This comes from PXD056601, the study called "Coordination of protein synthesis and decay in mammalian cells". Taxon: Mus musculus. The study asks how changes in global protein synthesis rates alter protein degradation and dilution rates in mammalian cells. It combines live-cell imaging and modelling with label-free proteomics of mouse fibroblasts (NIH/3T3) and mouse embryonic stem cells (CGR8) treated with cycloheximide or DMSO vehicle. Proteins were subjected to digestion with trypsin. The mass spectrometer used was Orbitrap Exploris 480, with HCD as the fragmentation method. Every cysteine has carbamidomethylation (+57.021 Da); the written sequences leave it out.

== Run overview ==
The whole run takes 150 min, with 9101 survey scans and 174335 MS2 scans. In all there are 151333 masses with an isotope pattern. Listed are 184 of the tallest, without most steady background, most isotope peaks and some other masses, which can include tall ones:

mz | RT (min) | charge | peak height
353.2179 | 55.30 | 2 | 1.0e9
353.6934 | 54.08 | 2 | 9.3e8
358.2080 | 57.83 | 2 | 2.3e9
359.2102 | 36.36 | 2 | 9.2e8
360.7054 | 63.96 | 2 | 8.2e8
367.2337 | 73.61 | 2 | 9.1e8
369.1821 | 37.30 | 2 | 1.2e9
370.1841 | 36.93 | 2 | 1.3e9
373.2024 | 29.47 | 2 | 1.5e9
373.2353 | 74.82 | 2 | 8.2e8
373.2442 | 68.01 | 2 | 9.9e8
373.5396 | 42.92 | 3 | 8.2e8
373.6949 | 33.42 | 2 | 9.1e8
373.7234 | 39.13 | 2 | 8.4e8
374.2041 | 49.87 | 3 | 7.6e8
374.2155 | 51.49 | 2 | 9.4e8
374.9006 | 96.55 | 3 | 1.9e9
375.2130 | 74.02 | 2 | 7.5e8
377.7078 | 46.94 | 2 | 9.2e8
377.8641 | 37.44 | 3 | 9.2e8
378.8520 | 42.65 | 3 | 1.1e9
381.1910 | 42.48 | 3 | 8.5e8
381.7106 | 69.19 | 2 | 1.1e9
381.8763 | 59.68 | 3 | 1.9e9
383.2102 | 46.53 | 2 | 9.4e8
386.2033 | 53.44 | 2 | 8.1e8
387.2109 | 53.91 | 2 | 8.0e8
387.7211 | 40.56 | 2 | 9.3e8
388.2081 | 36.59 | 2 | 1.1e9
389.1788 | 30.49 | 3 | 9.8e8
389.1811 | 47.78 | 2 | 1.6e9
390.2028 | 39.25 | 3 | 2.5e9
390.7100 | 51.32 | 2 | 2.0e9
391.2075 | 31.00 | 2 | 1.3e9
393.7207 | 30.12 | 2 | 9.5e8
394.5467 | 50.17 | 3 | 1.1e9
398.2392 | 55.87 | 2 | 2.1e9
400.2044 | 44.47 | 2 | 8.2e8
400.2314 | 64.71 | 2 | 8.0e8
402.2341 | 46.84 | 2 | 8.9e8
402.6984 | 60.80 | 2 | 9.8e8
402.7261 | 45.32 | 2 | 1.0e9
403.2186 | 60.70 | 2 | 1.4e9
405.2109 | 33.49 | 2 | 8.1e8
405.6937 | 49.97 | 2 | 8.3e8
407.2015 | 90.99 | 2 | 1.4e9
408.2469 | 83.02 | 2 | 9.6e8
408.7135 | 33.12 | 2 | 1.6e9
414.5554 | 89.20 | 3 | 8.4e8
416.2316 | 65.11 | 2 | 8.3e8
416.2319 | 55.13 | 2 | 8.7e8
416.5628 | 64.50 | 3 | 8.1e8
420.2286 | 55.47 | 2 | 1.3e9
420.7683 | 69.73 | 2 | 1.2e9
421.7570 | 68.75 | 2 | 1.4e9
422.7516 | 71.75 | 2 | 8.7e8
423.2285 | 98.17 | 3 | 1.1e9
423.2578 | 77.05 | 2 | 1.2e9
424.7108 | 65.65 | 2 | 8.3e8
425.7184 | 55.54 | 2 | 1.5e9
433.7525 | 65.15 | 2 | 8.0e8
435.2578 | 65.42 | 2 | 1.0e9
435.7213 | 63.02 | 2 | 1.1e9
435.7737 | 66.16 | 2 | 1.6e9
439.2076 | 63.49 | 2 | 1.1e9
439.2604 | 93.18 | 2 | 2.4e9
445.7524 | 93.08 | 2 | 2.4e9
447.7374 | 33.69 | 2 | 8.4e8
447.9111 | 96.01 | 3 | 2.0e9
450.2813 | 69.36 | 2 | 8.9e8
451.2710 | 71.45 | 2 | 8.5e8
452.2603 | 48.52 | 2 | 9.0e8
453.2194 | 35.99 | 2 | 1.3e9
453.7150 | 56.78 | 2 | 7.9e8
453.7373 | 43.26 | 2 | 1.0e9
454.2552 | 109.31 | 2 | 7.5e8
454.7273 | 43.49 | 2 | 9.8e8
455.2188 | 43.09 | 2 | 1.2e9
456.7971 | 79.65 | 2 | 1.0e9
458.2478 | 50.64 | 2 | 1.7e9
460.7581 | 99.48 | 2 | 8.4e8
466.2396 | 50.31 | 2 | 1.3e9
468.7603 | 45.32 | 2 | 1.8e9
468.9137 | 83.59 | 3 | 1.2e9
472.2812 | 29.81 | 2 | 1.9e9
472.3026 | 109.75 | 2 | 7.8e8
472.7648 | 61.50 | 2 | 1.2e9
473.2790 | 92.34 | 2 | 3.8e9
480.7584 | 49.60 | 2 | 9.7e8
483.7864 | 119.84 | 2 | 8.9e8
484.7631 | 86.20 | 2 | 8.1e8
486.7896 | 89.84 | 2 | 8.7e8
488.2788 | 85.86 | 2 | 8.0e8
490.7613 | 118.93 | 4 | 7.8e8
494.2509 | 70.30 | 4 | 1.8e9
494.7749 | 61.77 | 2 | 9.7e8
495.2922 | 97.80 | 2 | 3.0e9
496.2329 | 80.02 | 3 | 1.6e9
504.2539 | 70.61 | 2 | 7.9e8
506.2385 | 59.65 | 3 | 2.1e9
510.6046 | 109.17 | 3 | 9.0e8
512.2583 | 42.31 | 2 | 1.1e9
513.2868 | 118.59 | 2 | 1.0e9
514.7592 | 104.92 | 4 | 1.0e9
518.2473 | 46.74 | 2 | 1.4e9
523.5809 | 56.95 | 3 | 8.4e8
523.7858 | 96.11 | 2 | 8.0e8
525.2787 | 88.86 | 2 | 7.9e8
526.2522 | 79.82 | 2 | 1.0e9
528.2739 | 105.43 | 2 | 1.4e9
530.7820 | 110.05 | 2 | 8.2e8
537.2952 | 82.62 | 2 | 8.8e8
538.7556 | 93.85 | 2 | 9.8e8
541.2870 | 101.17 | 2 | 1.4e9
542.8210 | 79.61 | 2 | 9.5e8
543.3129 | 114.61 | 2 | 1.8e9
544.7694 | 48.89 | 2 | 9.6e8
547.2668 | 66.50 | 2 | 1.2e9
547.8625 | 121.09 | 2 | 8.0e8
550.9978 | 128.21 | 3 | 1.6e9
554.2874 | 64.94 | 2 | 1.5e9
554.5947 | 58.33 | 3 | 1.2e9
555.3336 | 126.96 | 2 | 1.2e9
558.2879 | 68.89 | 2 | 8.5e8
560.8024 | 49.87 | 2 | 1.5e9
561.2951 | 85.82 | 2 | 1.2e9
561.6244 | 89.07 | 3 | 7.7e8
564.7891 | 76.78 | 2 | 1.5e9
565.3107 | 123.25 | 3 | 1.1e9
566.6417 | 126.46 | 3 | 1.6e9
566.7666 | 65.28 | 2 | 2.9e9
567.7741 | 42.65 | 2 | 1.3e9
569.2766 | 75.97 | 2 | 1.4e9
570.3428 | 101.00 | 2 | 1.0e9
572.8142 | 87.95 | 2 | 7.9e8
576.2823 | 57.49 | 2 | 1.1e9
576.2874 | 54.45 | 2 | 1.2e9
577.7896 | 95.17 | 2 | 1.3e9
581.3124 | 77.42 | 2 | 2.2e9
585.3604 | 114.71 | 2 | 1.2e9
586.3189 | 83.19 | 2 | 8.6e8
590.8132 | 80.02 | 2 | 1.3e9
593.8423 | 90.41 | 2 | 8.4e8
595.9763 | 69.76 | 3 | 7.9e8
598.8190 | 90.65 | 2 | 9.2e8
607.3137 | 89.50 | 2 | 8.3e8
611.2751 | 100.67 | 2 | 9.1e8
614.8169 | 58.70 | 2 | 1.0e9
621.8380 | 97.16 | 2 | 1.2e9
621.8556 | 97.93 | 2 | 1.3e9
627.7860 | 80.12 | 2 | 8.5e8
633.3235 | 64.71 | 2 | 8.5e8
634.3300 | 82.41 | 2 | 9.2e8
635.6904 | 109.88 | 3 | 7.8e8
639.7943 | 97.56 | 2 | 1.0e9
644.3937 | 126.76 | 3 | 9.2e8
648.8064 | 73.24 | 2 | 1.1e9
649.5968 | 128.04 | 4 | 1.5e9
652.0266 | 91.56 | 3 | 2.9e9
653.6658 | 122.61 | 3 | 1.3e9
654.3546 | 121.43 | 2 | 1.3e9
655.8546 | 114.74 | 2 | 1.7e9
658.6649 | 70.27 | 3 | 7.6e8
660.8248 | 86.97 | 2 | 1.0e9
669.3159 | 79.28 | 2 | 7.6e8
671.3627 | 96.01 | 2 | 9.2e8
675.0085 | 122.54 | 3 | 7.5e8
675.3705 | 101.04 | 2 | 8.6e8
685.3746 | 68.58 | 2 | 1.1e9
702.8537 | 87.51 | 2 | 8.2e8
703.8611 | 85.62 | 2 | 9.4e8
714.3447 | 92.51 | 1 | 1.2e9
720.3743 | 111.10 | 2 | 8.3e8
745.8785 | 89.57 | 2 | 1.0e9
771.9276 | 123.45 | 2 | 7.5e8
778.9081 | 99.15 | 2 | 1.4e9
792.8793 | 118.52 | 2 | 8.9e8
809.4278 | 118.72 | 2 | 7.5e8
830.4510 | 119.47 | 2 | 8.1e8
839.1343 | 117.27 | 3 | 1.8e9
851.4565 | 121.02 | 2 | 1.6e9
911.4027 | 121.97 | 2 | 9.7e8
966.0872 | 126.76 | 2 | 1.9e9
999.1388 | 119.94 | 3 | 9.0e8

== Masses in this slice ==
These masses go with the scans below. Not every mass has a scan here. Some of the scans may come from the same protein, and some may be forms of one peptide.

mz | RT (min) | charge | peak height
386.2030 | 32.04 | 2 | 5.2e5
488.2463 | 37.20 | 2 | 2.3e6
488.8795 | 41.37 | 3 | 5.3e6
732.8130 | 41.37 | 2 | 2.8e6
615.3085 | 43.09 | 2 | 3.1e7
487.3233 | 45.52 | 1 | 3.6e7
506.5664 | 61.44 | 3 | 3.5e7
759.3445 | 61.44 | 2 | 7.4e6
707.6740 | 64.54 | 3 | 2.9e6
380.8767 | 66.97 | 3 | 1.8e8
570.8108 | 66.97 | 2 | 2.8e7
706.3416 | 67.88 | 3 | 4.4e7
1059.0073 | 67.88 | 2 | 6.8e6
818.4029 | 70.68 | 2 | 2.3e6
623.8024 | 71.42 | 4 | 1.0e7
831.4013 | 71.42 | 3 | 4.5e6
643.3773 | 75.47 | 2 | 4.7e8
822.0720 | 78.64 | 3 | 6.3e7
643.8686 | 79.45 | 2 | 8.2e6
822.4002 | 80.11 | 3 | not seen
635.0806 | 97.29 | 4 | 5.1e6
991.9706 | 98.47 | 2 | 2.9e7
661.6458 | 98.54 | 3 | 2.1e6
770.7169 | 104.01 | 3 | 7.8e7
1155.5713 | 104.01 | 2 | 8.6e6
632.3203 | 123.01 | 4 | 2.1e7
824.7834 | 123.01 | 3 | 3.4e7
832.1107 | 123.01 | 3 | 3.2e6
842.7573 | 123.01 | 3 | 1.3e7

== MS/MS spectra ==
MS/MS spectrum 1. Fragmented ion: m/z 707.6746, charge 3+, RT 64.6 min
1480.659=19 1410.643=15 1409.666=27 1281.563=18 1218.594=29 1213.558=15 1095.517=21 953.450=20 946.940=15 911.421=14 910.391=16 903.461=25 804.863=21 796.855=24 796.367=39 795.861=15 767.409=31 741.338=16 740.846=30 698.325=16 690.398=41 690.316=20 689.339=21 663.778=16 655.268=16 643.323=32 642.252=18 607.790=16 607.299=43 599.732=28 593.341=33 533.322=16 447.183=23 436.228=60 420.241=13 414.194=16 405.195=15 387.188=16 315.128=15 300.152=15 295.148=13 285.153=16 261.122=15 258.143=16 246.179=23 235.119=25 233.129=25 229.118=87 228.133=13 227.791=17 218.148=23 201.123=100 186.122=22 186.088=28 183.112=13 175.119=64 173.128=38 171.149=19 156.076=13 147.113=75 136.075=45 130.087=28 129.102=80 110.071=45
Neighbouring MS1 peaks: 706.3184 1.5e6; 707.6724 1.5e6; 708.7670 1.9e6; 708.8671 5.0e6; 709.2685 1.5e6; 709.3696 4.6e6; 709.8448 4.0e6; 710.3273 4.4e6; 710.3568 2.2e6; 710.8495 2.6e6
Ions assigned: 129.102 = y1-H2O | 130.087 = y1-NH3 | 147.113 = y1 | 186.088 = internal GAG | 201.123 = a2 | 229.118 = b2 | 246.179 = y2 | 285.153 = internal ANV | 300.152 = b3 | 315.128 = internal EAN | 414.194 = b4 | 740.846 = y14 2+ | 795.861 = y15-H2O 2+ | 796.367 = y15-NH3 2+ | 804.863 = y15 2+ | 910.391 = y7 | 911.421 = y17 2+ | 946.940 = y18 2+ | 1095.517 = y9 | 1281.563 = y11 | 1409.666 = y13 | 1480.659 = y14
Candidates, best first:
- VEANVQAGAGEGKW(kyn)EESEVK - 35%
Protein: AHNAK nucleoprotein (Ahnak, E9Q616), if the peptide is right

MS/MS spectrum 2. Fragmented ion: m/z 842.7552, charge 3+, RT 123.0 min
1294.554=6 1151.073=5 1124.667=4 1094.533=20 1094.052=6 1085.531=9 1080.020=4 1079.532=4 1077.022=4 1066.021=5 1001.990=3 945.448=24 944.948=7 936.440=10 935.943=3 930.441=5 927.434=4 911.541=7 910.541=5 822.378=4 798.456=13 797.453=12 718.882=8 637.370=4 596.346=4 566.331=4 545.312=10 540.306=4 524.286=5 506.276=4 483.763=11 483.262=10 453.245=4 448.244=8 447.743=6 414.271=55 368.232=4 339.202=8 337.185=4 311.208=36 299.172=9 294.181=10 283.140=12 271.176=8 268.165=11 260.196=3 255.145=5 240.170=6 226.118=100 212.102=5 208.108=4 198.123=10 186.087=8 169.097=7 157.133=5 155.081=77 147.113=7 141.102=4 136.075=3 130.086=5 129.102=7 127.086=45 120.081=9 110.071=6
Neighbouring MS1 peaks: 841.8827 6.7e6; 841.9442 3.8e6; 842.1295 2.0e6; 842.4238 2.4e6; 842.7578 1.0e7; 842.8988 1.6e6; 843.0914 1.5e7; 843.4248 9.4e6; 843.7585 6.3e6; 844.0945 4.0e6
Ions assigned: 127.086 = a2 | 129.102 = y1-H2O | 130.086 = y1-NH3 | 141.102 = internal PA-CO | 147.113 = y1 | 155.081 = b2 | 169.097 = internal PA | 186.087 = internal QG | 198.123 = a3 | 208.108 = b3-H2O | 226.118 = b3 | 260.196 = y2 | 268.165 = internal PGI | 283.140 = internal QGP | 299.172 = internal IQG | 311.208 = a4 | 337.185 = y6 2+ | 339.202 = b4 | 414.271 = y4 | 453.245 = b6 | 506.276 = b7-H2O | 524.286 = b7 | 545.312 = y5 | 637.370 = b8 | 936.440 = y18-H2O 2+ | 945.448 = y18 2+ | 1001.990 = y19 2+ | 1066.021 = y21 2+ | 1085.531 = y22-H2O 2+ | 1094.533 = y22 2+ | 1151.073 = y23 2+
Candidates, best first:
- GPAIGGALP(ox)GISIQGPEGNLQMPGIK and a calcium ion in place of two protons (+37.947 Da), position not fixed by the fragments - 20%
- GPAIGGALPGISIQGPEGNLQM(ox)PGIK with a calcium ion in place of two protons (+37.947 Da); the site is not settled - 10%
- GPAIGGALPGISIQGP(ox)EGNLQMPGIK and a calcium ion in place of two protons (+37.947 Da), position not fixed by the fragments - 10%
Too few site-determining ions to place the modification firmly.
Protein: AHNAK nucleoprotein (Ahnak, E9Q616), if the peptide is right

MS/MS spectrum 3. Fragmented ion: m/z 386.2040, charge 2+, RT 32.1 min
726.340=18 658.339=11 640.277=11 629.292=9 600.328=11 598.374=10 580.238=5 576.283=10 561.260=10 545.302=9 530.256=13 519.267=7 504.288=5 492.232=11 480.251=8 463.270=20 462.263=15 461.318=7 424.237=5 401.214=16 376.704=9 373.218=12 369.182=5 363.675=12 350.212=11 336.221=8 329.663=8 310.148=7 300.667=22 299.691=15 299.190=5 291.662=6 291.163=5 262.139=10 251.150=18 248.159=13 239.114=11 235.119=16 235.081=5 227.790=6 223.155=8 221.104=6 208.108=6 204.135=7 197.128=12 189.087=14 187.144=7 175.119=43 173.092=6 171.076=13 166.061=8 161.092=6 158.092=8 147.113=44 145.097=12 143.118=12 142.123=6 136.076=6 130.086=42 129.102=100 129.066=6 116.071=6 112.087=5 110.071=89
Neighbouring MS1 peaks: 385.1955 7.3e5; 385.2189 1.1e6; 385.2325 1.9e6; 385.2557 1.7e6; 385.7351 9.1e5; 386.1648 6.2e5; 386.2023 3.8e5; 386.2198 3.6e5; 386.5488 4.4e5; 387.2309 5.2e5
Ions assigned: 110.071 = Imm-H | 129.102 = y1-H2O | 130.086 = y1-NH3 | 147.113 = y1 | 221.104 = b2-H2O | 239.114 = b2 | 310.148 = b3 | 462.263 = y4
Candidates, best first:
- HTASVEK - 70%
Protein: 3',5'-cyclic-AMP phosphodiesterase 4A (Pde4a, O89084), if the peptide is right

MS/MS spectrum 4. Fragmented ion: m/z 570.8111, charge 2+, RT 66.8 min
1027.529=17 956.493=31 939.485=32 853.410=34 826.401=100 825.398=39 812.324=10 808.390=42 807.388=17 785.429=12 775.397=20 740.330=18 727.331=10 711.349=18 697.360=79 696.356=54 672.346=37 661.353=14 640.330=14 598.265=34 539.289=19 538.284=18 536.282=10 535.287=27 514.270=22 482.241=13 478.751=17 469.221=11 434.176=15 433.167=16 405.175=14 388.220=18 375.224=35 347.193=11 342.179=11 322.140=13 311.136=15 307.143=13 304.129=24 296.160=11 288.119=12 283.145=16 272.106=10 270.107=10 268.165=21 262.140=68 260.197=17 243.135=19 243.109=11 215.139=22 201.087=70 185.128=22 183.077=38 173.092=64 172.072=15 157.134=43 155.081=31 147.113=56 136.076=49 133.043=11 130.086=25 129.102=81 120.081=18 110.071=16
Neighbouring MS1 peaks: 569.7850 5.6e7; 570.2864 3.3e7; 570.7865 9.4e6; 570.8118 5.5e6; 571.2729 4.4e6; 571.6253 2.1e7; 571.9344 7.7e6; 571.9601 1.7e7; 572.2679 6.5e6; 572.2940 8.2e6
Ions assigned: 110.071 = Imm-H | 120.081 = Imm-F | 129.102 = y1-H2O | 130.086 = y1-NH3 | 147.113 = y1 | 157.134 = a2 | 185.128 = b2 | 243.109 = internal AGN | 388.220 = y4 | 478.751 = y9 2+ | 514.270 = y10 2+ | 535.287 = y5 | 672.346 = y6 | 785.429 = y7 | 956.493 = y9 | 1027.529 = y10
Candidates, best first:
- LAGNLHFSGPK - 99%
Protein: AHNAK nucleoprotein (Ahnak, E9Q616)
Looks chimeric with: EAIEGTYIDK [z=2] - 201.087 = b2 | 262.140 = y2 | 375.224 = y3 | 538.284 = y4 | 696.356 = y6 | 825.398 = y7

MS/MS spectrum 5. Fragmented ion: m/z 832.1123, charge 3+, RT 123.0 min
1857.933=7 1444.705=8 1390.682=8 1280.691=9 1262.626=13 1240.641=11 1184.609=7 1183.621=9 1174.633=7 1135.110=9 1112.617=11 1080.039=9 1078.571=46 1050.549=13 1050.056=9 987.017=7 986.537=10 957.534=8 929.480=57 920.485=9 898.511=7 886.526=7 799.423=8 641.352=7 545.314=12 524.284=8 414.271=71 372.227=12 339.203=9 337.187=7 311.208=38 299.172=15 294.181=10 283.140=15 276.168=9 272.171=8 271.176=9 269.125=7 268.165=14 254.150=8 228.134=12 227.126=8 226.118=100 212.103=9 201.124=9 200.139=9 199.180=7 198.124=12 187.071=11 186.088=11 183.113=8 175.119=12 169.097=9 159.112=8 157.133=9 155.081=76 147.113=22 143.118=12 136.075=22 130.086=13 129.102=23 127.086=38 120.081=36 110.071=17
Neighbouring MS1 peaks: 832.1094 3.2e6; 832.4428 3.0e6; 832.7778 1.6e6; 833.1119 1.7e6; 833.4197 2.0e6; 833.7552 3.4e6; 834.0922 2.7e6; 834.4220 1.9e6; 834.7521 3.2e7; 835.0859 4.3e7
Ions assigned: 127.086 = a2 | 129.102 = y1-H2O | 130.086 = y1-NH3 | 147.113 = y1 | 155.081 = b2 | 159.112 = y3 2+ | 169.097 = internal PA | 183.113 = internal IS-H2O | 186.088 = internal QG | 198.124 = a3 | 200.139 = internal NL-CO | 201.124 = internal IS | 226.118 = b3 | 228.134 = internal NL | 268.165 = internal LPG | 283.140 = internal QGP | 299.172 = internal IQG | 311.208 = a4 | 337.187 = y6 2+ | 339.203 = b4 | 414.271 = y4 | 524.284 = b7 | 545.314 = y5 | 886.526 = b11-H2O | 920.485 = y18-H2O 2+ | 929.480 = y18 2+ | 957.534 = y9 | 1050.056 = y21 2+ | 1050.549 = y21 2+ M+1 | 1078.571 = y22 2+ | 1135.110 = y23 2+ | 1262.626 = y12 | 1390.682 = y13 | 1857.933 = y18
Candidates, best first:
- GPAIGGALPGISIQGPEGNLQMPGIK + a sodium ion in place of a proton (+21.982 Da) (site open) - 90%
Protein: AHNAK nucleoprotein (Ahnak, E9Q616)

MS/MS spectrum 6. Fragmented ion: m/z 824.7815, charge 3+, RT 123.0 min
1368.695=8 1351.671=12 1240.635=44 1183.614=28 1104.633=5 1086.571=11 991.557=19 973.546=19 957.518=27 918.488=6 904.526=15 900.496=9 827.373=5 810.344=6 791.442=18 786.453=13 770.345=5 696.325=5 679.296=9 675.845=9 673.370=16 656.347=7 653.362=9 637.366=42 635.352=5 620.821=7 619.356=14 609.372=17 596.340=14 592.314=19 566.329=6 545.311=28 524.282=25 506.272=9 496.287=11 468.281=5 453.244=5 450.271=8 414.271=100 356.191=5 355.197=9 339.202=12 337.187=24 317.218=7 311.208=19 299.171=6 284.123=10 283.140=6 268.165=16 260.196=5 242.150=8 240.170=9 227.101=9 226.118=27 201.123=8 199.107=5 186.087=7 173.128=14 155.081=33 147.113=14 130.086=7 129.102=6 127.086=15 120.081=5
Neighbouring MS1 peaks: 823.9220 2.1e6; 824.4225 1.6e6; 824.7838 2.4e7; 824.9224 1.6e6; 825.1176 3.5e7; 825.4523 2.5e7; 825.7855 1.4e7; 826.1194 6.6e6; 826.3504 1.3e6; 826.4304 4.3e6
Compared with scan 5, the neutral mass is about 21.99 Da lighter. Recurring here: that scan's b3, b4, b7, y1, y4, y5, y6 2+ and y9. Shifted by that mass, divided by the ion's charge: scan 5's y12 to 1240.635, y13 to 1368.695, y18 2+ to 918.488.
Ions assigned: 127.086 = a2 | 129.102 = y1-H2O | 130.086 = y1-NH3 | 147.113 = y1 | 155.081 = b2 | 173.128 = internal IS-CO | 186.087 = internal QG | 199.107 = internal PE-CO | 201.123 = internal IS | 226.118 = b3 | 227.101 = internal PE | 242.150 = internal IQ | 260.196 = y2 | 268.165 = internal LPG | 283.140 = internal QGP | 284.123 = internal GPE | 299.171 = internal IQG | 311.208 = a4 | 317.218 = y3 | 337.187 = y6 2+ | 339.202 = b4 | 355.197 = internal PGIS | 356.191 = internal NLQ | 414.271 = y4 | 453.244 = b6 | 468.281 = internal PGISI | 496.287 = a7 | 506.272 = b7-H2O | 524.282 = b7 | 545.311 = y5 | 592.314 = y11 2+ | 596.340 = internal PGISIQ | 609.372 = a8 | 619.356 = b8-H2O | 620.821 = y12 2+ | 637.366 = b8 | 656.347 = y6-NH3 | 673.370 = y6 | 675.845 = y13-H2O 2+ | 786.453 = y7 | 791.442 = b10 | 900.496 = y8 | 904.526 = b11 | 918.488 = y18 2+ | 957.518 = y9 | 973.546 = b12-H2O | 991.557 = b12 | 1104.633 = b13 | 1183.614 = y11 | 1240.635 = y12 | 1351.671 = y13-NH3 | 1368.695 = y13
Candidates, best first:
- GPAIGGALPGISIQGPEGNLQMPGIK - 99%
Protein: AHNAK nucleoprotein (Ahnak, E9Q616)

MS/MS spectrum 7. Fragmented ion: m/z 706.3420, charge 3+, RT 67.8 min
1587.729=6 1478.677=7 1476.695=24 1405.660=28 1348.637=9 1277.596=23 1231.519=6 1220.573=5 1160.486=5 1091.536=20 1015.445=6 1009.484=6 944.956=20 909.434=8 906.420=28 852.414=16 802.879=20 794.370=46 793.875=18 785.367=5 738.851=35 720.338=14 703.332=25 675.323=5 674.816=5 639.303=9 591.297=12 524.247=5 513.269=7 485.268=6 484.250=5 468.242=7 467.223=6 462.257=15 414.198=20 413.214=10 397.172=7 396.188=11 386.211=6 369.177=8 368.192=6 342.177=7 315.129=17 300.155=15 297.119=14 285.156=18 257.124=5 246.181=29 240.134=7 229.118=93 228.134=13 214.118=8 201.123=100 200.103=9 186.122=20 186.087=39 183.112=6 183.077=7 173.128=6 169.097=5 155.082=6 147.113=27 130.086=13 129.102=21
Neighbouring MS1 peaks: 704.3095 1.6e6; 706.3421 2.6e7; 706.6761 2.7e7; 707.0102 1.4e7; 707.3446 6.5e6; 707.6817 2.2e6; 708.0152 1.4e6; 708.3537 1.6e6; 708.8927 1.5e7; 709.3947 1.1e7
Ions assigned: 129.102 = y1-H2O | 130.086 = y1-NH3 | 147.113 = y1 | 186.087 = internal AN | 186.122 = internal GK | 200.103 = internal QA | 201.123 = a2 | 214.118 = internal NV | 228.134 = internal VQ | 229.118 = b2 | 246.181 = y2 | 257.124 = internal QAG | 285.156 = internal ANV | 297.119 = internal EAN-H2O | 300.155 = b3 | 315.129 = internal EAN | 342.177 = internal NVQ | 396.188 = b4-H2O | 397.172 = b4-NH3 | 413.214 = internal ANVQ | 414.198 = b4 | 462.257 = y4 | 485.268 = a5 | 513.269 = b5 | 591.297 = y5 | 639.303 = y11 2+ | 674.816 = y12 2+ | 675.323 = y12 2+ M+1 | 703.332 = y13 2+ | 720.338 = y6 | 738.851 = y14 2+ | 793.875 = y15-H2O 2+ | 794.370 = y15-NH3 2+ | 802.879 = y15 2+ | 852.414 = y16 2+ | 906.420 = y7 | 909.434 = y17 2+ | 944.956 = y18 2+ | 1009.484 = y19 2+ | 1091.536 = y9 | 1220.573 = y10 | 1277.596 = y11 | 1348.637 = y12 | 1405.660 = y13 | 1476.695 = y14 | 1587.729 = y15-NH3
Candidates, best first:
- VEANVQAGAGEGKWEESEVK - 99%
Protein: AHNAK nucleoprotein (Ahnak, E9Q616)

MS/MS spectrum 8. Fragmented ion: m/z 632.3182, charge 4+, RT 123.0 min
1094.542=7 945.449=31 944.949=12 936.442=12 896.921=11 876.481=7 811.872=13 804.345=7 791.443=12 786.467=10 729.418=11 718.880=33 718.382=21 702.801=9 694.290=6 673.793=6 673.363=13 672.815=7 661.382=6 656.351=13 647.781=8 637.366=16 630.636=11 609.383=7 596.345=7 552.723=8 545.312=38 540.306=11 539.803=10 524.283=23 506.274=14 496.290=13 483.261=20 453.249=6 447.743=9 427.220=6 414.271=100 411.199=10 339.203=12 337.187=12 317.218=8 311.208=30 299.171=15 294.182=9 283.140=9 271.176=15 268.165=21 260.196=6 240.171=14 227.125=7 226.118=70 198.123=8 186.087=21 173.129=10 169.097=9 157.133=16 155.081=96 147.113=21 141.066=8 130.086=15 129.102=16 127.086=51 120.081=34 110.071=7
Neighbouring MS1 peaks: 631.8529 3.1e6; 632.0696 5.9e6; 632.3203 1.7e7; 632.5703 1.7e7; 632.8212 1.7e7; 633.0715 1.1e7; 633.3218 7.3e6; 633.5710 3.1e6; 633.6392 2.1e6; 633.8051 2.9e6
Against scan 6, this peptide measures about 53.92 Da heavier. Shared peaks include scan 6's y1, y2, y3, y4, y5, y6, y6 2+ and y7. Shifted by that mass, divided by the ion's charge: that scan's y12 2+ to 647.781, y18 2+ to 945.449.
Ions assigned: 127.086 = a2 | 129.102 = y1-H2O | 130.086 = y1-NH3 | 147.113 = y1 | 155.081 = b2 | 169.097 = internal PA | 186.087 = internal QG | 198.123 = a3 | 226.118 = b3 | 260.196 = y2 | 268.165 = internal LPG | 299.171 = internal IQG | 311.208 = a4 | 317.218 = y3 | 337.187 = y6 2+ | 339.203 = b4 | 414.271 = y4 | 453.249 = b6 | 496.290 = a7 | 506.274 = b7-H2O | 524.283 = b7 | 545.312 = y5 | 637.366 = b8 | 647.781 = y12 2+ | 656.351 = y6-NH3 | 673.363 = y6 | 786.467 = y7 | 791.443 = b10 | 811.872 = y15 2+ | 896.921 = y17 2+ | 936.442 = y18-H2O 2+ | 945.449 = y18 2+ | 1094.542 = y22 2+
Candidates, best first:
- GPAIGGALPGISIQGP(ox)EGNLQMPGIK + a calcium ion in place of two protons (+37.947 Da) (site open) - 60%
- GPAIGGALP(ox)GISIQGPEGNLQMPGIK with a calcium ion in place of two protons (+37.947 Da); the site is not settled - 30%
Too few site-determining ions to place the modification firmly.
Protein: AHNAK nucleoprotein (Ahnak, E9Q616)

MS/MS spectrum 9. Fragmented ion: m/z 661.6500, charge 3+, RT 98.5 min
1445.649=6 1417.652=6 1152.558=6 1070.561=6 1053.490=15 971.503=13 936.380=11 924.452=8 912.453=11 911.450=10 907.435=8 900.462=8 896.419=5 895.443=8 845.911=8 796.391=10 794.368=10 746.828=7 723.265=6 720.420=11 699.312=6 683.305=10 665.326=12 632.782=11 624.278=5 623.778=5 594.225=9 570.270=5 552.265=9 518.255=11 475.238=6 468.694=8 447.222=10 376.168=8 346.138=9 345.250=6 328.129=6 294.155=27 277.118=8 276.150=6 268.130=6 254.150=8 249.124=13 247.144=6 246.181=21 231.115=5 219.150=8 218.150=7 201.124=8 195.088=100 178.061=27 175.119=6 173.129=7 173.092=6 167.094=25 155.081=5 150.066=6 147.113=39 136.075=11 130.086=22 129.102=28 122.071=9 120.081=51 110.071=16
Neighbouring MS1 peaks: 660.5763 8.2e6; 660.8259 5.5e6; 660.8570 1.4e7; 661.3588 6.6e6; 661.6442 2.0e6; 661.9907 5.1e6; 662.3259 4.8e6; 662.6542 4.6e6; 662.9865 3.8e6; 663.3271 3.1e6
Ions assigned: 120.081 = Imm-F | 129.102 = y1-H2O | 130.086 = y1-NH3 | 147.113 = y1 | 167.094 = y3 2+ | 201.124 = y2-NH3 | 218.150 = y2 | 249.124 = a2 | 277.118 = b2 | 346.138 = b3-H2O | 447.222 = y5 | 518.255 = y6 | 665.326 = y7 | 794.368 = y8
Candidates, best first:
- EFSAPSTPTGTLEFAGGDAK - 90%
Protein: AHNAK nucleoprotein (Ahnak, E9Q616)

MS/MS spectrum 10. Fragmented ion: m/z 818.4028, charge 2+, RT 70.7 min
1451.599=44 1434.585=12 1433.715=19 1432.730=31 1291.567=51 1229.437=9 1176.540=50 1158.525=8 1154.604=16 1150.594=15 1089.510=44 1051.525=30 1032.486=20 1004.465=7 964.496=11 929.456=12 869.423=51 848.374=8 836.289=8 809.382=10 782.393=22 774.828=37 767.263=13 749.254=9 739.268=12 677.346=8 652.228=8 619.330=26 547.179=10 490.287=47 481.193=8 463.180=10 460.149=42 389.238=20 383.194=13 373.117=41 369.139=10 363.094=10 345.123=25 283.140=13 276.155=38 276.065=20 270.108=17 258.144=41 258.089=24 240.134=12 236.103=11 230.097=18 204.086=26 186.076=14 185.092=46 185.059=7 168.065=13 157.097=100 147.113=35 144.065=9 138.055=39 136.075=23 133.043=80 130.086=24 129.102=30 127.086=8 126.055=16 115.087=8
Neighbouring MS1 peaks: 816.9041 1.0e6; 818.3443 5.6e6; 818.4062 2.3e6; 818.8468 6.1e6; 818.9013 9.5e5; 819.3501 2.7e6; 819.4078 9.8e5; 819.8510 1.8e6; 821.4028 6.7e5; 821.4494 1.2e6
Ions assigned: none made
Candidates, best first: unknown

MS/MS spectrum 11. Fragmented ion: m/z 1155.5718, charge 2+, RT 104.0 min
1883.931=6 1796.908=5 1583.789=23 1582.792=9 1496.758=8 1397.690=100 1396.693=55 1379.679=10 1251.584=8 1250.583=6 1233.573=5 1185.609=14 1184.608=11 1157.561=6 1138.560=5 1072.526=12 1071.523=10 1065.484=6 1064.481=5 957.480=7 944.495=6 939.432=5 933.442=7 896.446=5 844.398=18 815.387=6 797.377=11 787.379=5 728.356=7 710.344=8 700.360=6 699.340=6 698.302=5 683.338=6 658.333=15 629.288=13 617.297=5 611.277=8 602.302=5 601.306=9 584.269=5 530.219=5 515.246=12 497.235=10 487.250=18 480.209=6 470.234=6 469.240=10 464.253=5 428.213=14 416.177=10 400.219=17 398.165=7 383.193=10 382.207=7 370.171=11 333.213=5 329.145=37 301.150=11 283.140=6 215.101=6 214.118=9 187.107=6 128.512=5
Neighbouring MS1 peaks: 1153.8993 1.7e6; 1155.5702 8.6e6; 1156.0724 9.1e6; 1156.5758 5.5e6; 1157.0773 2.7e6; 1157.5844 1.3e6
Ions assigned: 187.107 = internal VS | 214.118 = b3 | 215.101 = internal VD | 301.150 = a4 | 329.145 = b4 | 333.213 = y3 | 400.219 = a5 | 428.213 = b5 | 464.253 = y4 | 487.250 = a6 | 497.235 = b6-H2O | 515.246 = b6 | 601.306 = y5 | 611.277 = b8-H2O | 629.288 = b8 | 658.333 = y6 | 700.360 = a9 | 710.344 = b9-H2O | 728.356 = b9 | 787.379 = y7 | 797.377 = b10-H2O | 815.387 = b10 | 844.398 = y8 | 896.446 = b11-H2O | 957.480 = y9 | 1071.523 = y10 | 1072.526 = y10 M+1 | 1184.608 = y11 | 1185.609 = y11 M+1 | 1396.693 = y13 | 1582.792 = y15
Candidates, best first:
- GGVDVSGGVSVPDINLGEGHMSVK - 99%
Protein: AHNAK nucleoprotein (Ahnak, E9Q616)

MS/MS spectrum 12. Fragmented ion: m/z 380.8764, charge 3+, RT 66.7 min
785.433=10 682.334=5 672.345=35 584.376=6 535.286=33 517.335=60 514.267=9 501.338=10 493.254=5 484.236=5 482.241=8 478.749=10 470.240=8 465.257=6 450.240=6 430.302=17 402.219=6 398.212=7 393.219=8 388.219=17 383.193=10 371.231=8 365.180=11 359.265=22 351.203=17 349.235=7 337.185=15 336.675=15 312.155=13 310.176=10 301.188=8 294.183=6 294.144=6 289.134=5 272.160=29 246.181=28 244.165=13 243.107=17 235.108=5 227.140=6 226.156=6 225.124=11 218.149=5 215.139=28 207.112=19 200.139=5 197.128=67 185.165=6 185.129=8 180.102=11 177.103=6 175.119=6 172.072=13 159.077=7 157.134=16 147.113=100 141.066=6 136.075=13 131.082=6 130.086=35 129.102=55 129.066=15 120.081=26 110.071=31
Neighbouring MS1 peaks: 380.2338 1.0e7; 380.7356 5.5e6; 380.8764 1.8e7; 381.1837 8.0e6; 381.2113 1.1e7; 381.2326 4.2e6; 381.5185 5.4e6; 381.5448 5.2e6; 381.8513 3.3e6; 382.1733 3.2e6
Same neutral mass as scan 4, at another charge and at about the same time. Recurring here: that scan's b2, y1, y4, y5, y6, y7, y9 2+ and y10 2+.
Ions assigned: 110.071 = Imm-H | 120.081 = Imm-F | 129.102 = y1-H2O | 130.086 = y1-NH3 | 147.113 = y1 | 157.134 = a2 | 185.129 = b2 | 226.156 = y2-H2O | 227.140 = y2-NH3 | 243.107 = internal AGN | 244.165 = y2 | 301.188 = y3 | 336.675 = y6 2+ | 388.219 = y4 | 393.219 = y7 2+ | 450.240 = y8 2+ | 470.240 = y9-NH3 2+ | 478.749 = y9 2+ | 514.267 = y10 2+ | 535.286 = y5 | 672.345 = y6 | 785.433 = y7
Candidates, best first:
- LAGNLHFSGPK - 99%
Protein: AHNAK nucleoprotein (Ahnak, E9Q616)

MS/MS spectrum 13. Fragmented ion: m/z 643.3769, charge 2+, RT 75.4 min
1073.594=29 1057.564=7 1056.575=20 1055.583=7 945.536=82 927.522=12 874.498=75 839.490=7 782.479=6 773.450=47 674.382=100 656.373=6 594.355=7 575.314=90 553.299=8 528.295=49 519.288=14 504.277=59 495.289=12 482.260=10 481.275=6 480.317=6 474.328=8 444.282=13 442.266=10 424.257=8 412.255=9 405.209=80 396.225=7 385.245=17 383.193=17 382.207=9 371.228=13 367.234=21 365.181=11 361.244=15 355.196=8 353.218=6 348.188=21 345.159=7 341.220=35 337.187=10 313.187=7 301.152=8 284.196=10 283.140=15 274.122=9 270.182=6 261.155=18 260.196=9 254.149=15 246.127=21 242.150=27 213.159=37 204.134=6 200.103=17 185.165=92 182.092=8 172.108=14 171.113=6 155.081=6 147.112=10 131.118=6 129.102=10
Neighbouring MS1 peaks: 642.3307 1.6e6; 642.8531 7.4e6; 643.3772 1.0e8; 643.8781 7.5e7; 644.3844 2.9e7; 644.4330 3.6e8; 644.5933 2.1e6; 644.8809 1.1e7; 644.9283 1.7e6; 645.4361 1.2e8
Ions assigned: 129.102 = y1-H2O | 147.112 = y1 | 171.113 = internal VA | 172.108 = internal QA-CO | 185.165 = a2 | 200.103 = internal QA | 204.134 = y2 | 213.159 = b2 | 242.150 = internal LQ | 261.155 = y3 | 270.182 = internal VVA | 283.140 = internal QAT-H2O | 301.152 = internal QAT | 313.187 = internal LQA | 341.220 = b3 | 348.188 = y4 | 371.228 = internal ATVV | 405.209 = y5 | 412.255 = b4 | 495.289 = b5-H2O | 504.277 = y6 | 528.295 = y12-H2O 2+ | 575.314 = y7 | 594.355 = b6-H2O | 656.373 = y8-H2O | 674.382 = y8 | 773.450 = y9 | 782.479 = b8 | 874.498 = y10 | 927.522 = y11-H2O | 945.536 = y11 | 1055.583 = y12-H2O | 1056.575 = y12-NH3 | 1073.594 = y12
Candidates, best first:
- VLQATVVAVGSGGK - 99%
Protein: 10 kDa heat shock protein, mitochondrial (Hspe1, Q64433)

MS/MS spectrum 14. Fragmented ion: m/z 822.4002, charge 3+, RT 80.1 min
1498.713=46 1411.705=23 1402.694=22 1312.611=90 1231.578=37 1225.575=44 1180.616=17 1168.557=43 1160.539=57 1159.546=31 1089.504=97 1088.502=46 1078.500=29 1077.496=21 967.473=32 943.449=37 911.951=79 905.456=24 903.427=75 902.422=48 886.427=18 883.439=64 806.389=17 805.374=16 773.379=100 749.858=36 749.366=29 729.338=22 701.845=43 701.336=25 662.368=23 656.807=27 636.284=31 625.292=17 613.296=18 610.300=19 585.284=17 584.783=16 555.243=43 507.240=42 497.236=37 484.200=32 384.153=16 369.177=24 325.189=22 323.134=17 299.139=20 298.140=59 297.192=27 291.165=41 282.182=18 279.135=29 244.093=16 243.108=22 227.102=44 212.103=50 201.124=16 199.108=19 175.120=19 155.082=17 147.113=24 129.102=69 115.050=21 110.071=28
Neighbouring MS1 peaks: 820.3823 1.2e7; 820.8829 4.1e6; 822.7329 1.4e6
Ions assigned: 110.071 = Imm-H | 115.050 = b2 | 129.102 = y1-H2O | 147.113 = y1 | 155.082 = internal GP | 201.124 = internal LS | 212.103 = internal GPG | 244.093 = b3 | 291.165 = y3 | 325.189 = internal GPGL | 384.153 = b5-H2O | 497.236 = b6-H2O | 507.240 = y5 | 584.783 = y11 2+ | 585.284 = y11 2+ M+1 | 613.296 = y12 2+ | 625.292 = b7-H2O | 636.284 = y6 | 656.807 = y13 2+ | 749.366 = y7 | 749.858 = y15 2+ | 883.439 = y18 2+ | 886.427 = y8 | 903.427 = y19-NH3 2+ | 911.951 = y19 2+ | 943.449 = y9 | 1168.557 = y11 | 1225.575 = y12 | 1312.611 = y13 | 1498.713 = y15
Candidates, best first:
- GGQ(deam)TGLQGPGLSVSGPQGHLESESGK - 85%
- GGQTGLQ(deam)GPGLSVSGPQGHLESESGK - 10%
Too few site-determining ions to place the modification firmly.
Protein: AHNAK nucleoprotein (Ahnak, E9Q616)

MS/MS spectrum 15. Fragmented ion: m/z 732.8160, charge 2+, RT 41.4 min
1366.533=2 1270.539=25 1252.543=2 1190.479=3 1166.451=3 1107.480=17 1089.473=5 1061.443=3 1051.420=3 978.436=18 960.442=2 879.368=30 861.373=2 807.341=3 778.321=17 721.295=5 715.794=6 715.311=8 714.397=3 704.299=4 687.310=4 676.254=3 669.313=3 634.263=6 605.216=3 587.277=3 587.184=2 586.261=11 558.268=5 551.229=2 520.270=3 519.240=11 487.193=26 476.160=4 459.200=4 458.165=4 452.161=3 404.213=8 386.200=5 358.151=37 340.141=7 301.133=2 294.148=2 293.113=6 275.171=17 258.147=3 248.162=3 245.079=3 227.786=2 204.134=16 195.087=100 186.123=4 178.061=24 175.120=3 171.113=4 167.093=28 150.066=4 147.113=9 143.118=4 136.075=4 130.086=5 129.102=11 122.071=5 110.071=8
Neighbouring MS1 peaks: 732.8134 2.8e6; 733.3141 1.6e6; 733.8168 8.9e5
Ions assigned: 110.071 = Imm-H | 129.102 = y1-H2O | 130.086 = y1-NH3 | 136.075 = Imm-Y | 147.113 = y1 | 167.093 = a2 | 186.123 = y2-H2O | 195.087 = b2 | 204.134 = y2 | 258.147 = y3-NH3 | 275.171 = y3 | 293.113 = internal YE | 340.141 = b3-H2O | 358.151 = b3 | 386.200 = y4-H2O | 404.213 = y4 | 459.200 = a4 | 487.193 = b4 | 519.240 = y5 | 558.268 = a5 | 586.261 = b5 | 634.263 = y6 | 687.310 = b6 | 704.299 = y13 2+ | 721.295 = y7 | 778.321 = y8 | 879.368 = y9 | 978.436 = y10 | 1089.473 = y11-H2O | 1107.480 = y11 | 1270.539 = y12
Candidates, best first:
- GHYEVTGSDDEAGK - 99%
Protein: AHNAK nucleoprotein (Ahnak, E9Q616)

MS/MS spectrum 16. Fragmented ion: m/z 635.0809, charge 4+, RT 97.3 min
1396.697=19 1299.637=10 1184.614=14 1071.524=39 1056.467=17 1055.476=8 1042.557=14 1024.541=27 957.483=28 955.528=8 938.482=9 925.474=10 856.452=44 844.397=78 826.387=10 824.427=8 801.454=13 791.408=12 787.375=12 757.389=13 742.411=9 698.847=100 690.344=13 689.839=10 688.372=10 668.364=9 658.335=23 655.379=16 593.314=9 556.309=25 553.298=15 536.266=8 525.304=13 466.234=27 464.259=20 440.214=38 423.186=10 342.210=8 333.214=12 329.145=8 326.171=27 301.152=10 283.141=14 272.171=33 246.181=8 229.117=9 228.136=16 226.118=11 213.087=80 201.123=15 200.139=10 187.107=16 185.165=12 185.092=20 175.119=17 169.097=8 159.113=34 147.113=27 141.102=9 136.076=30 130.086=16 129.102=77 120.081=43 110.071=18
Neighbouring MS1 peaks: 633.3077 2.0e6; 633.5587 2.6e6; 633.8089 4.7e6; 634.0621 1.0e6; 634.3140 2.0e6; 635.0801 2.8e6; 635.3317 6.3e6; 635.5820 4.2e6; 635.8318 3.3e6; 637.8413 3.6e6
Relative to scan 11, the neutral mass is about 227.17 Da heavier. Recurring here: that scan's y4, y6, y7, y8, y9, y10, y11 and y13. Shifted by that mass: that scan's b4 to 556.309 (b6 here), b5 to 655.379 (b7 here), b6 to 742.411 (b8 here), b8 to 856.452 (b10 here), b9 to 955.528 (b11 here).
Ions assigned: 110.071 = Imm-H | 129.102 = y1-H2O | 130.086 = y1-NH3 | 147.113 = y1 | 159.113 = internal VS-CO | 169.097 = internal VS-H2O | 185.092 = internal PD-CO | 187.107 = internal VS | 200.139 = internal IN-CO | 201.123 = internal DI-CO | 213.087 = internal PD | 228.136 = internal IN | 229.117 = internal DI | 246.181 = y2 | 301.152 = internal VSGG | 326.171 = internal PDI | 329.145 = internal GGVD | 333.214 = y3 | 342.210 = b4 | 440.214 = internal PDIN | 464.259 = y4 | 466.234 = y13 3+ | 536.266 = y10 2+ | 553.298 = internal PDINL | 556.309 = b6 | 655.379 = b7 | 658.335 = y6 | 689.839 = y13-H2O 2+ | 690.344 = y13-H2O 2+ M+1 | 698.847 = y13 2+ | 742.411 = b8 | 787.375 = y7 | 826.387 = y8-H2O | 844.397 = y8 | 856.452 = b10 | 955.528 = b11 | 957.483 = y9 | 1024.541 = b12-H2O | 1042.557 = b12 | 1071.524 = y10 | 1184.614 = y11 | 1299.637 = y12 | 1396.697 = y13
Candidates, best first:
- VKGGVDVSGGVSVPDINLGEGHMSVK - 99%
Protein: AHNAK nucleoprotein (Ahnak, E9Q616)

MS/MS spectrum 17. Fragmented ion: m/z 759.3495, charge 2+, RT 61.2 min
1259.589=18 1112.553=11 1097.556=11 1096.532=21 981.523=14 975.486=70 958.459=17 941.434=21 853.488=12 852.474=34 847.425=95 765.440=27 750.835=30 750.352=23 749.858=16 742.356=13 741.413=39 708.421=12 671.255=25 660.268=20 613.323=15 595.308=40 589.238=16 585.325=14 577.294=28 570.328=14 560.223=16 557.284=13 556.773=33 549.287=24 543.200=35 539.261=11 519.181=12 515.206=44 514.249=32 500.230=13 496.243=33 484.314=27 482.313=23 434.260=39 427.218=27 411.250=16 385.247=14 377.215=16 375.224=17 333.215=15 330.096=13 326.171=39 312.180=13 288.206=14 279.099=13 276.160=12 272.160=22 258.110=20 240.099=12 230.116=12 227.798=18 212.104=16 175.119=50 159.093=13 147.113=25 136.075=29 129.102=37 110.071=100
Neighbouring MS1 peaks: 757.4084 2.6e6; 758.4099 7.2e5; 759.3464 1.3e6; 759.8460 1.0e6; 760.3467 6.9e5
Ions assigned: 110.071 = Imm-H | 136.075 = Imm-Y | 175.119 = y1 | 377.215 = y3 | 515.206 = a4 | 543.200 = b4 | 556.773 = y10 2+ | 577.294 = y5 | 671.255 = b5 | 750.835 = precursor-NH3 2+ | 847.425 = y8 | 958.459 = y9-NH3 | 975.486 = y9 | 1112.553 = y10
Candidates, best first:
- (pyro)-QYMHQGNVAETTR - 90%
Protein: Coiled-coil and C2 domain-containing protein 1B (Cc2d1b, Q8BRN9)

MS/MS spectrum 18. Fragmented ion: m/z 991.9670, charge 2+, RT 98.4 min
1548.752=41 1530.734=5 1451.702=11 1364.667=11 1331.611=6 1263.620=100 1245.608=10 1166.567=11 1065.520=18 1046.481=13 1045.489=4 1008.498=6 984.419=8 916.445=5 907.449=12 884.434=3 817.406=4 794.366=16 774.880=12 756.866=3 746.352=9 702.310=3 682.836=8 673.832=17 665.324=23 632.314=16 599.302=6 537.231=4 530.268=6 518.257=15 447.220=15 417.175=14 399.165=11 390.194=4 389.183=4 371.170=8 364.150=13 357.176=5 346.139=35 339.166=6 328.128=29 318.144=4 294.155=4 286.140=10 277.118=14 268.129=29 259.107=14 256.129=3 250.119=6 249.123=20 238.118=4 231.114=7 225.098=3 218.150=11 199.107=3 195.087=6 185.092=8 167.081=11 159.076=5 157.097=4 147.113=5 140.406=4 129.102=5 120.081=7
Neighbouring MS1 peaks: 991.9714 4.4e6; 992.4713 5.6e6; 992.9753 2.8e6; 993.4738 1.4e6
Same neutral mass as scan 9, in a different charge state and at about the same time. Recurring here: that scan's b2, y1, y2, y5, y6, y7 and y8.
Ions assigned: 120.081 = Imm-F | 129.102 = y1-H2O | 147.113 = y1 | 157.097 = internal PS-CO | 159.076 = internal SA | 167.081 = internal PS-H2O | 185.092 = internal PS | 199.107 = internal TP | 218.150 = y2 | 238.118 = internal SAP-H2O | 249.123 = a2 | 256.129 = internal SAP | 259.107 = b2-H2O | 268.129 = internal PST-H2O | 277.118 = b2 | 286.140 = internal PST | 346.139 = b3-H2O | 357.176 = internal APST | 364.150 = b3 | 390.194 = y4 | 417.175 = b4-H2O | 447.220 = y5 | 518.257 = y6 | 599.302 = internal PTGTLE | 632.314 = y13 2+ | 665.324 = y7 | 673.832 = y14-H2O 2+ | 682.836 = y14 2+ | 702.310 = b7-H2O | 774.880 = y16 2+ | 794.366 = y8 | 907.449 = y9 | 1008.498 = y10 | 1065.520 = y11 | 1166.567 = y12 | 1245.608 = y13-H2O | 1263.620 = y13 | 1364.667 = y14 | 1451.702 = y15 | 1530.734 = y16-H2O | 1548.752 = y16
Candidates, best first:
- EFSAPSTPTGTLEFAGGDAK - 99%
Protein: AHNAK nucleoprotein (Ahnak, E9Q616)

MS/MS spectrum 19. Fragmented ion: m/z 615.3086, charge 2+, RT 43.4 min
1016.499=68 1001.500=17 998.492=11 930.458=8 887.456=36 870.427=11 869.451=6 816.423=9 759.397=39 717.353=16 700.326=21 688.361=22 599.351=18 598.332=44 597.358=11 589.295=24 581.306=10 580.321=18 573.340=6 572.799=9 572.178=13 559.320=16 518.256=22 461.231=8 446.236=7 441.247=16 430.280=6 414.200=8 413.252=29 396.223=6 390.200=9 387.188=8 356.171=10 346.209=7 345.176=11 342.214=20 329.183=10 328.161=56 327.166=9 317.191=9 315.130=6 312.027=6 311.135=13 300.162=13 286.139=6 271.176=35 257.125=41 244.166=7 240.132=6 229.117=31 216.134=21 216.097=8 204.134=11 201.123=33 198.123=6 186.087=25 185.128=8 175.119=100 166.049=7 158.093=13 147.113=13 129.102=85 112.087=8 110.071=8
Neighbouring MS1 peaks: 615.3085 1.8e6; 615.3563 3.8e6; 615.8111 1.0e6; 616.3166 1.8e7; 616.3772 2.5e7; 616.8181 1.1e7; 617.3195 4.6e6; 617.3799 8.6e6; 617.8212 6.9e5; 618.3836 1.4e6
Compared with scan 7, the neutral mass is about 887.40 Da lighter. The peaks in common include scan 7's b2, b4 and y1. Shifted by that mass: that scan's y9 to 204.134 (y2 here), y11 to 390.200 (y4 here), y12 to 461.231 (y5 here), y13 to 518.256 (y6 here), y14 to 589.295 (y7 here).
Ions assigned: 129.102 = y1-H2O | 147.113 = y1 | 201.123 = a2 | 204.134 = y2 | 229.117 = b2 | 390.200 = y4 | 414.200 = b4 | 461.231 = y5 | 518.256 = y6 | 589.295 = y7 | 700.326 = y8-NH3 | 717.353 = y8 | 816.423 = y9 | 930.458 = y10 | 1001.500 = y11
Candidates, best first:
- VEANVQAGAGEGK - 99%
Protein: AHNAK nucleoprotein (Ahnak, E9Q616)

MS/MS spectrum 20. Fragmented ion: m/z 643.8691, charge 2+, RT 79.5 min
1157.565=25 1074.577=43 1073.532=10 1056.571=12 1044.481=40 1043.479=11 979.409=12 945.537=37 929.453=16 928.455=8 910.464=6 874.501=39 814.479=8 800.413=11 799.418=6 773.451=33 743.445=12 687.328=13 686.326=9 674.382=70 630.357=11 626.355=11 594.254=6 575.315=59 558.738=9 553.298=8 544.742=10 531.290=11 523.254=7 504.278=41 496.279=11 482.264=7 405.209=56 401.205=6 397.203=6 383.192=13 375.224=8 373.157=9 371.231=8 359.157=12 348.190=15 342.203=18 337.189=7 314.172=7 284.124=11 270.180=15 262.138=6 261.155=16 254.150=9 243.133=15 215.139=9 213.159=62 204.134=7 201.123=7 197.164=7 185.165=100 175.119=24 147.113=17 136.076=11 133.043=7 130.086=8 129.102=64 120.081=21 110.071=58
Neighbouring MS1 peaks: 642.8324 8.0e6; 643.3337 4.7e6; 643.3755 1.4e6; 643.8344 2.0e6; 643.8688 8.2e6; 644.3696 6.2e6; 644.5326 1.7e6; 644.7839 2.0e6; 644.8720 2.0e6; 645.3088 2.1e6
Relative to scan 13, this peptide measures about 0.98 Da heavier. Recurring here: scan 13's y4, y5, y6, y7, y8, y9, y10 and y11. Shifted by that mass: scan 13's b3 to 342.203, y12 to 1074.577.
Ions assigned: 129.102 = y1-H2O | 130.086 = y1-NH3 | 147.113 = y1 | 185.165 = a2 | 201.123 = internal TV | 204.134 = y2 | 213.159 = b2 | 215.139 = internal LQ(deam)-CO | 243.133 = internal LQ(deam) | 261.155 = y3 | 270.180 = internal VVA | 314.172 = internal LQ(deam)A | 342.203 = b3 | 348.190 = y4 | 371.231 = internal ATVV | 401.205 = internal Q(deam)ATV | 405.209 = y5 | 496.279 = b5-H2O | 504.278 = y6 | 575.315 = y7 | 674.382 = y8 | 773.451 = y9 | 874.501 = y10 | 945.537 = y11 | 1056.571 = y12-H2O | 1074.577 = y12
Candidates, best first:
- VLQ(deam)ATVVAVGSGGK - 99%
Protein: 10 kDa heat shock protein, mitochondrial (Hspe1, Q64433)

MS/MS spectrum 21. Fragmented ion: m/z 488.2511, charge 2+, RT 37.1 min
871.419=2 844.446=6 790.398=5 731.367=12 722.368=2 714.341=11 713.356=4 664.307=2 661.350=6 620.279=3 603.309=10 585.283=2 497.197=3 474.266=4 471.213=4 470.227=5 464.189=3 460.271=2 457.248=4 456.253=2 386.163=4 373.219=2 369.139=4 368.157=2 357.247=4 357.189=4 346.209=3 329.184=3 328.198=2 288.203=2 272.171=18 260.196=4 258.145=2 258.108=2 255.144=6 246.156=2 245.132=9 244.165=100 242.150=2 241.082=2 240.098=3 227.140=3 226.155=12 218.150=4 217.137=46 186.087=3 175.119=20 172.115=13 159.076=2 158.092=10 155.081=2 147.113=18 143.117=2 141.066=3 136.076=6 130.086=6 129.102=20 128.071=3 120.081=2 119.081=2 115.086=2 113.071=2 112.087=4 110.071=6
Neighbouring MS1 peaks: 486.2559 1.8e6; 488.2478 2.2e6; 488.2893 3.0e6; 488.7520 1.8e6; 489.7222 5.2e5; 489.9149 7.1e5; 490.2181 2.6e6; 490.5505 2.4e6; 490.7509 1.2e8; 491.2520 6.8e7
Ions assigned: 129.102 = y1-H2O | 130.086 = y1-NH3 | 147.113 = y1 | 217.137 = a2 | 218.150 = y2 | 245.132 = b2 | 328.198 = y3-H2O | 329.184 = y3-NH3 | 346.209 = y3 | 368.157 = internal QEQ-H2O | 386.163 = internal QEQ | 456.253 = y4-H2O | 474.266 = y4 | 603.309 = y5 | 713.356 = y6-H2O | 714.341 = y6-NH3 | 731.367 = y6 | 844.446 = y7
Candidates, best first:
- MLQEQQAK - 99%
Protein: Coiled-coil and C2 domain-containing protein 1B (Cc2d1b, Q8BRN9)

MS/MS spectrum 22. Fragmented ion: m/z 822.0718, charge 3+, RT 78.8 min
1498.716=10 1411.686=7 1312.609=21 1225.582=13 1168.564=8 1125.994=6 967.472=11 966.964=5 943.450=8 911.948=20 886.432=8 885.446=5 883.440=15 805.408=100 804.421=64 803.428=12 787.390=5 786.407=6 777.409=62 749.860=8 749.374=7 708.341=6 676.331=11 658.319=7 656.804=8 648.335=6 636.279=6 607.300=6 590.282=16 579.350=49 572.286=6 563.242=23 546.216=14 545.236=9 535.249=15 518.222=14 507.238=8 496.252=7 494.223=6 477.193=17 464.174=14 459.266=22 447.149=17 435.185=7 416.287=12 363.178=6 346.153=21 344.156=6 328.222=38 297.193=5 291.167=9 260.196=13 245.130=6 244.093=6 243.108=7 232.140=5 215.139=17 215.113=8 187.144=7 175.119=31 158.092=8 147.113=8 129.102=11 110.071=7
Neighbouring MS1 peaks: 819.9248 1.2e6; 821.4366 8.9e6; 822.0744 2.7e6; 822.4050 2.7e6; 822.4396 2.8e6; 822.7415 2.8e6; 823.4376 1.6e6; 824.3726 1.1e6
Compared with scan 14, this peptide measures about 0.99 Da lighter. Shared peaks include that scan's y11, y12, y13, y13 2+, y15, y15 2+, y18 2+ and y19 2+. Moved by the same mass: that scan's b3 to 243.108.
Ions assigned: 110.071 = Imm-H | 129.102 = y1-H2O | 147.113 = y1 | 215.113 = a3 | 243.108 = b3 | 291.167 = y3 | 344.156 = b4 | 496.252 = b6-H2O | 507.238 = y5 | 636.279 = y6 | 656.804 = y13 2+ | 749.374 = y7 | 749.860 = y15 2+ | 883.440 = y18 2+ | 886.432 = y8 | 911.948 = y19 2+ | 943.450 = y9 | 966.964 = y20-H2O 2+ | 967.472 = y20-NH3 2+ | 1168.564 = y11 | 1225.582 = y12 | 1312.609 = y13 | 1411.686 = y14 | 1498.716 = y15
Candidates, best first:
- GGQTGLQGPGLSVSGPQGHLESESGK - 99%
Protein: AHNAK nucleoprotein (Ahnak, E9Q616)

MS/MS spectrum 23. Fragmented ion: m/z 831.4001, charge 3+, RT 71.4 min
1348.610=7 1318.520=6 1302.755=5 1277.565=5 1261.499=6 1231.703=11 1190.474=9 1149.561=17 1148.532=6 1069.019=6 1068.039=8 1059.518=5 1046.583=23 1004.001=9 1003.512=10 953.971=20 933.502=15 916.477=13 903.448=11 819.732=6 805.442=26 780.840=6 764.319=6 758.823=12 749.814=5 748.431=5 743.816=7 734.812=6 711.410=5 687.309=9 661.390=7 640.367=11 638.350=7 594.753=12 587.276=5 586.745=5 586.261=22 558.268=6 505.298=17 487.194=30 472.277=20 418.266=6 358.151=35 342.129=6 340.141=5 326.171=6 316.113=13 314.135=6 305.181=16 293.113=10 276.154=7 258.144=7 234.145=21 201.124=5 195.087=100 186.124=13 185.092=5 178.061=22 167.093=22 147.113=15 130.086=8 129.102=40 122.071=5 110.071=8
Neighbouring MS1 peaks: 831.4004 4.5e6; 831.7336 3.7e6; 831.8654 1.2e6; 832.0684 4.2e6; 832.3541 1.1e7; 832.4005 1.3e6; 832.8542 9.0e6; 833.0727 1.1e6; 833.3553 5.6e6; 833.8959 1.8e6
Compared with scan 15, this peptide measures about 1027.56 Da heavier. Shared peaks include scan 15's b2, b3, b4, b5, b6 and y1. Shifted by that mass: scan 15's y2 to 1231.703 (y13 here).
Ions assigned: 110.071 = Imm-H | 129.102 = y1-H2O | 130.086 = y1-NH3 | 147.113 = y1 | 167.093 = a2 | 186.124 = internal GK | 195.087 = b2 | 201.124 = y4-NH3 2+ | 234.145 = y2 | 258.144 = internal VTG | 293.113 = internal YE | 305.181 = y3 | 316.113 = internal DEA | 340.141 = b3-H2O | 358.151 = b3 | 418.266 = y4 | 487.194 = b4 | 505.298 = y5 | 558.268 = a5 | 586.261 = b5 | 661.390 = y7 | 687.309 = b6 | 805.442 = y9 | 903.448 = y19 2+ | 916.477 = y10-NH3 | 933.502 = y10 | 953.971 = y20 2+ | 1003.512 = y21 2+ | 1046.583 = y11 | 1059.518 = y22-NH3 2+ | 1068.039 = y22 2+ | 1149.561 = y23 2+ | 1231.703 = y13 | 1261.499 = b12 | 1318.520 = b13
Candidates, best first:
- GHYEVTGSDDEAGKLQGSGVSLASK - 99%
Protein: AHNAK nucleoprotein (Ahnak, E9Q616)

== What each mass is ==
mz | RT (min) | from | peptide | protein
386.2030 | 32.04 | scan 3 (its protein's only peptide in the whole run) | HTASVEK (uncertain) | Pde4a, if the peptide is right (rests on one peptide)
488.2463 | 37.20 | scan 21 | MLQEQQAK | Cc2d1b
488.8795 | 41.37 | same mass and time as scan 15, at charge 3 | GHYEVTGSDDEAGK | Ahnak
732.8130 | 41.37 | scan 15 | GHYEVTGSDDEAGK | Ahnak
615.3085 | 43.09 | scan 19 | VEANVQAGAGEGK | Ahnak
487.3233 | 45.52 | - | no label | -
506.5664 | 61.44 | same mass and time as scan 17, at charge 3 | (pyro)-QYMHQGNVAETTR | Cc2d1b
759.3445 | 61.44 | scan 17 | (pyro)-QYMHQGNVAETTR | Cc2d1b
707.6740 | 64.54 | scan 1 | VEANVQAGAGEGKW(kyn)EESEVK (only a guess) | Ahnak, if the peptide is right
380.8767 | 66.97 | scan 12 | LAGNLHFSGPK | Ahnak
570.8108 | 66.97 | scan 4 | LAGNLHFSGPK | Ahnak
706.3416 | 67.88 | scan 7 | VEANVQAGAGEGKWEESEVK | Ahnak
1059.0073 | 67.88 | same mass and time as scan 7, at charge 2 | VEANVQAGAGEGKWEESEVK | Ahnak
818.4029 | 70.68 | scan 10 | no label | -
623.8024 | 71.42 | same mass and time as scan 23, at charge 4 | GHYEVTGSDDEAGKLQGSGVSLASK | Ahnak
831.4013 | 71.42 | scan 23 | GHYEVTGSDDEAGKLQGSGVSLASK | Ahnak
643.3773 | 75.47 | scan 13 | VLQATVVAVGSGGK | Hspe1
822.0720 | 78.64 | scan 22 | GGQTGLQGPGLSVSGPQGHLESESGK | Ahnak
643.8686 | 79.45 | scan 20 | VLQ(deam)ATVVAVGSGGK | Hspe1
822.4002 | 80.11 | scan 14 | GGQ(deam)TGLQGPGLSVSGPQGHLESESGK (site uncertain) | Ahnak
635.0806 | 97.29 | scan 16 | VKGGVDVSGGVSVPDINLGEGHMSVK | Ahnak
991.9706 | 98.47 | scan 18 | EFSAPSTPTGTLEFAGGDAK | Ahnak
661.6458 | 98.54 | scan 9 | EFSAPSTPTGTLEFAGGDAK | Ahnak
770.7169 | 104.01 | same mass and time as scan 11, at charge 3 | GGVDVSGGVSVPDINLGEGHMSVK | Ahnak
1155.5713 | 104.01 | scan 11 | GGVDVSGGVSVPDINLGEGHMSVK | Ahnak
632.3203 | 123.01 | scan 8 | GPAIGGALPGISIQGP(ox)EGNLQMPGIK + a calcium ion in place of two protons (+37.947 Da) (site open) (site uncertain) | Ahnak
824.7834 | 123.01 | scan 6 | GPAIGGALPGISIQGPEGNLQMPGIK | Ahnak
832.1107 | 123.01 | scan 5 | GPAIGGALPGISIQGPEGNLQMPGIK, carrying a sodium ion in place of a proton (+21.982 Da) at an undetermined site | Ahnak
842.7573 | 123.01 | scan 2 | GPAIGGALP(ox)GISIQGPEGNLQMPGIK with a calcium ion in place of two protons (+37.947 Da); the site is not settled (only a guess) | Ahnak, if the peptide is right

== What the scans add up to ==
- Scans 4, 5, 6, 7, 8, 9, 11, 12, 14, 15, 16, 18, 19, 22 and 23: 10 peptides of AHNAK nucleoprotein (Ahnak, E9Q616). These scans cover residues 5253-5278, 5339-5364, 5386-5396, 5403-5428, 5460-5479, 5561-5580 and 5600-5624 of its 5656 residues. Scans 1 and 2 may belong here too.
- Scans 17 and 21: 2 peptides of Coiled-coil and C2 domain-containing protein 1B (Cc2d1b, Q8BRN9). These scans cover residues 616-623 and 630-642 of its 848 residues.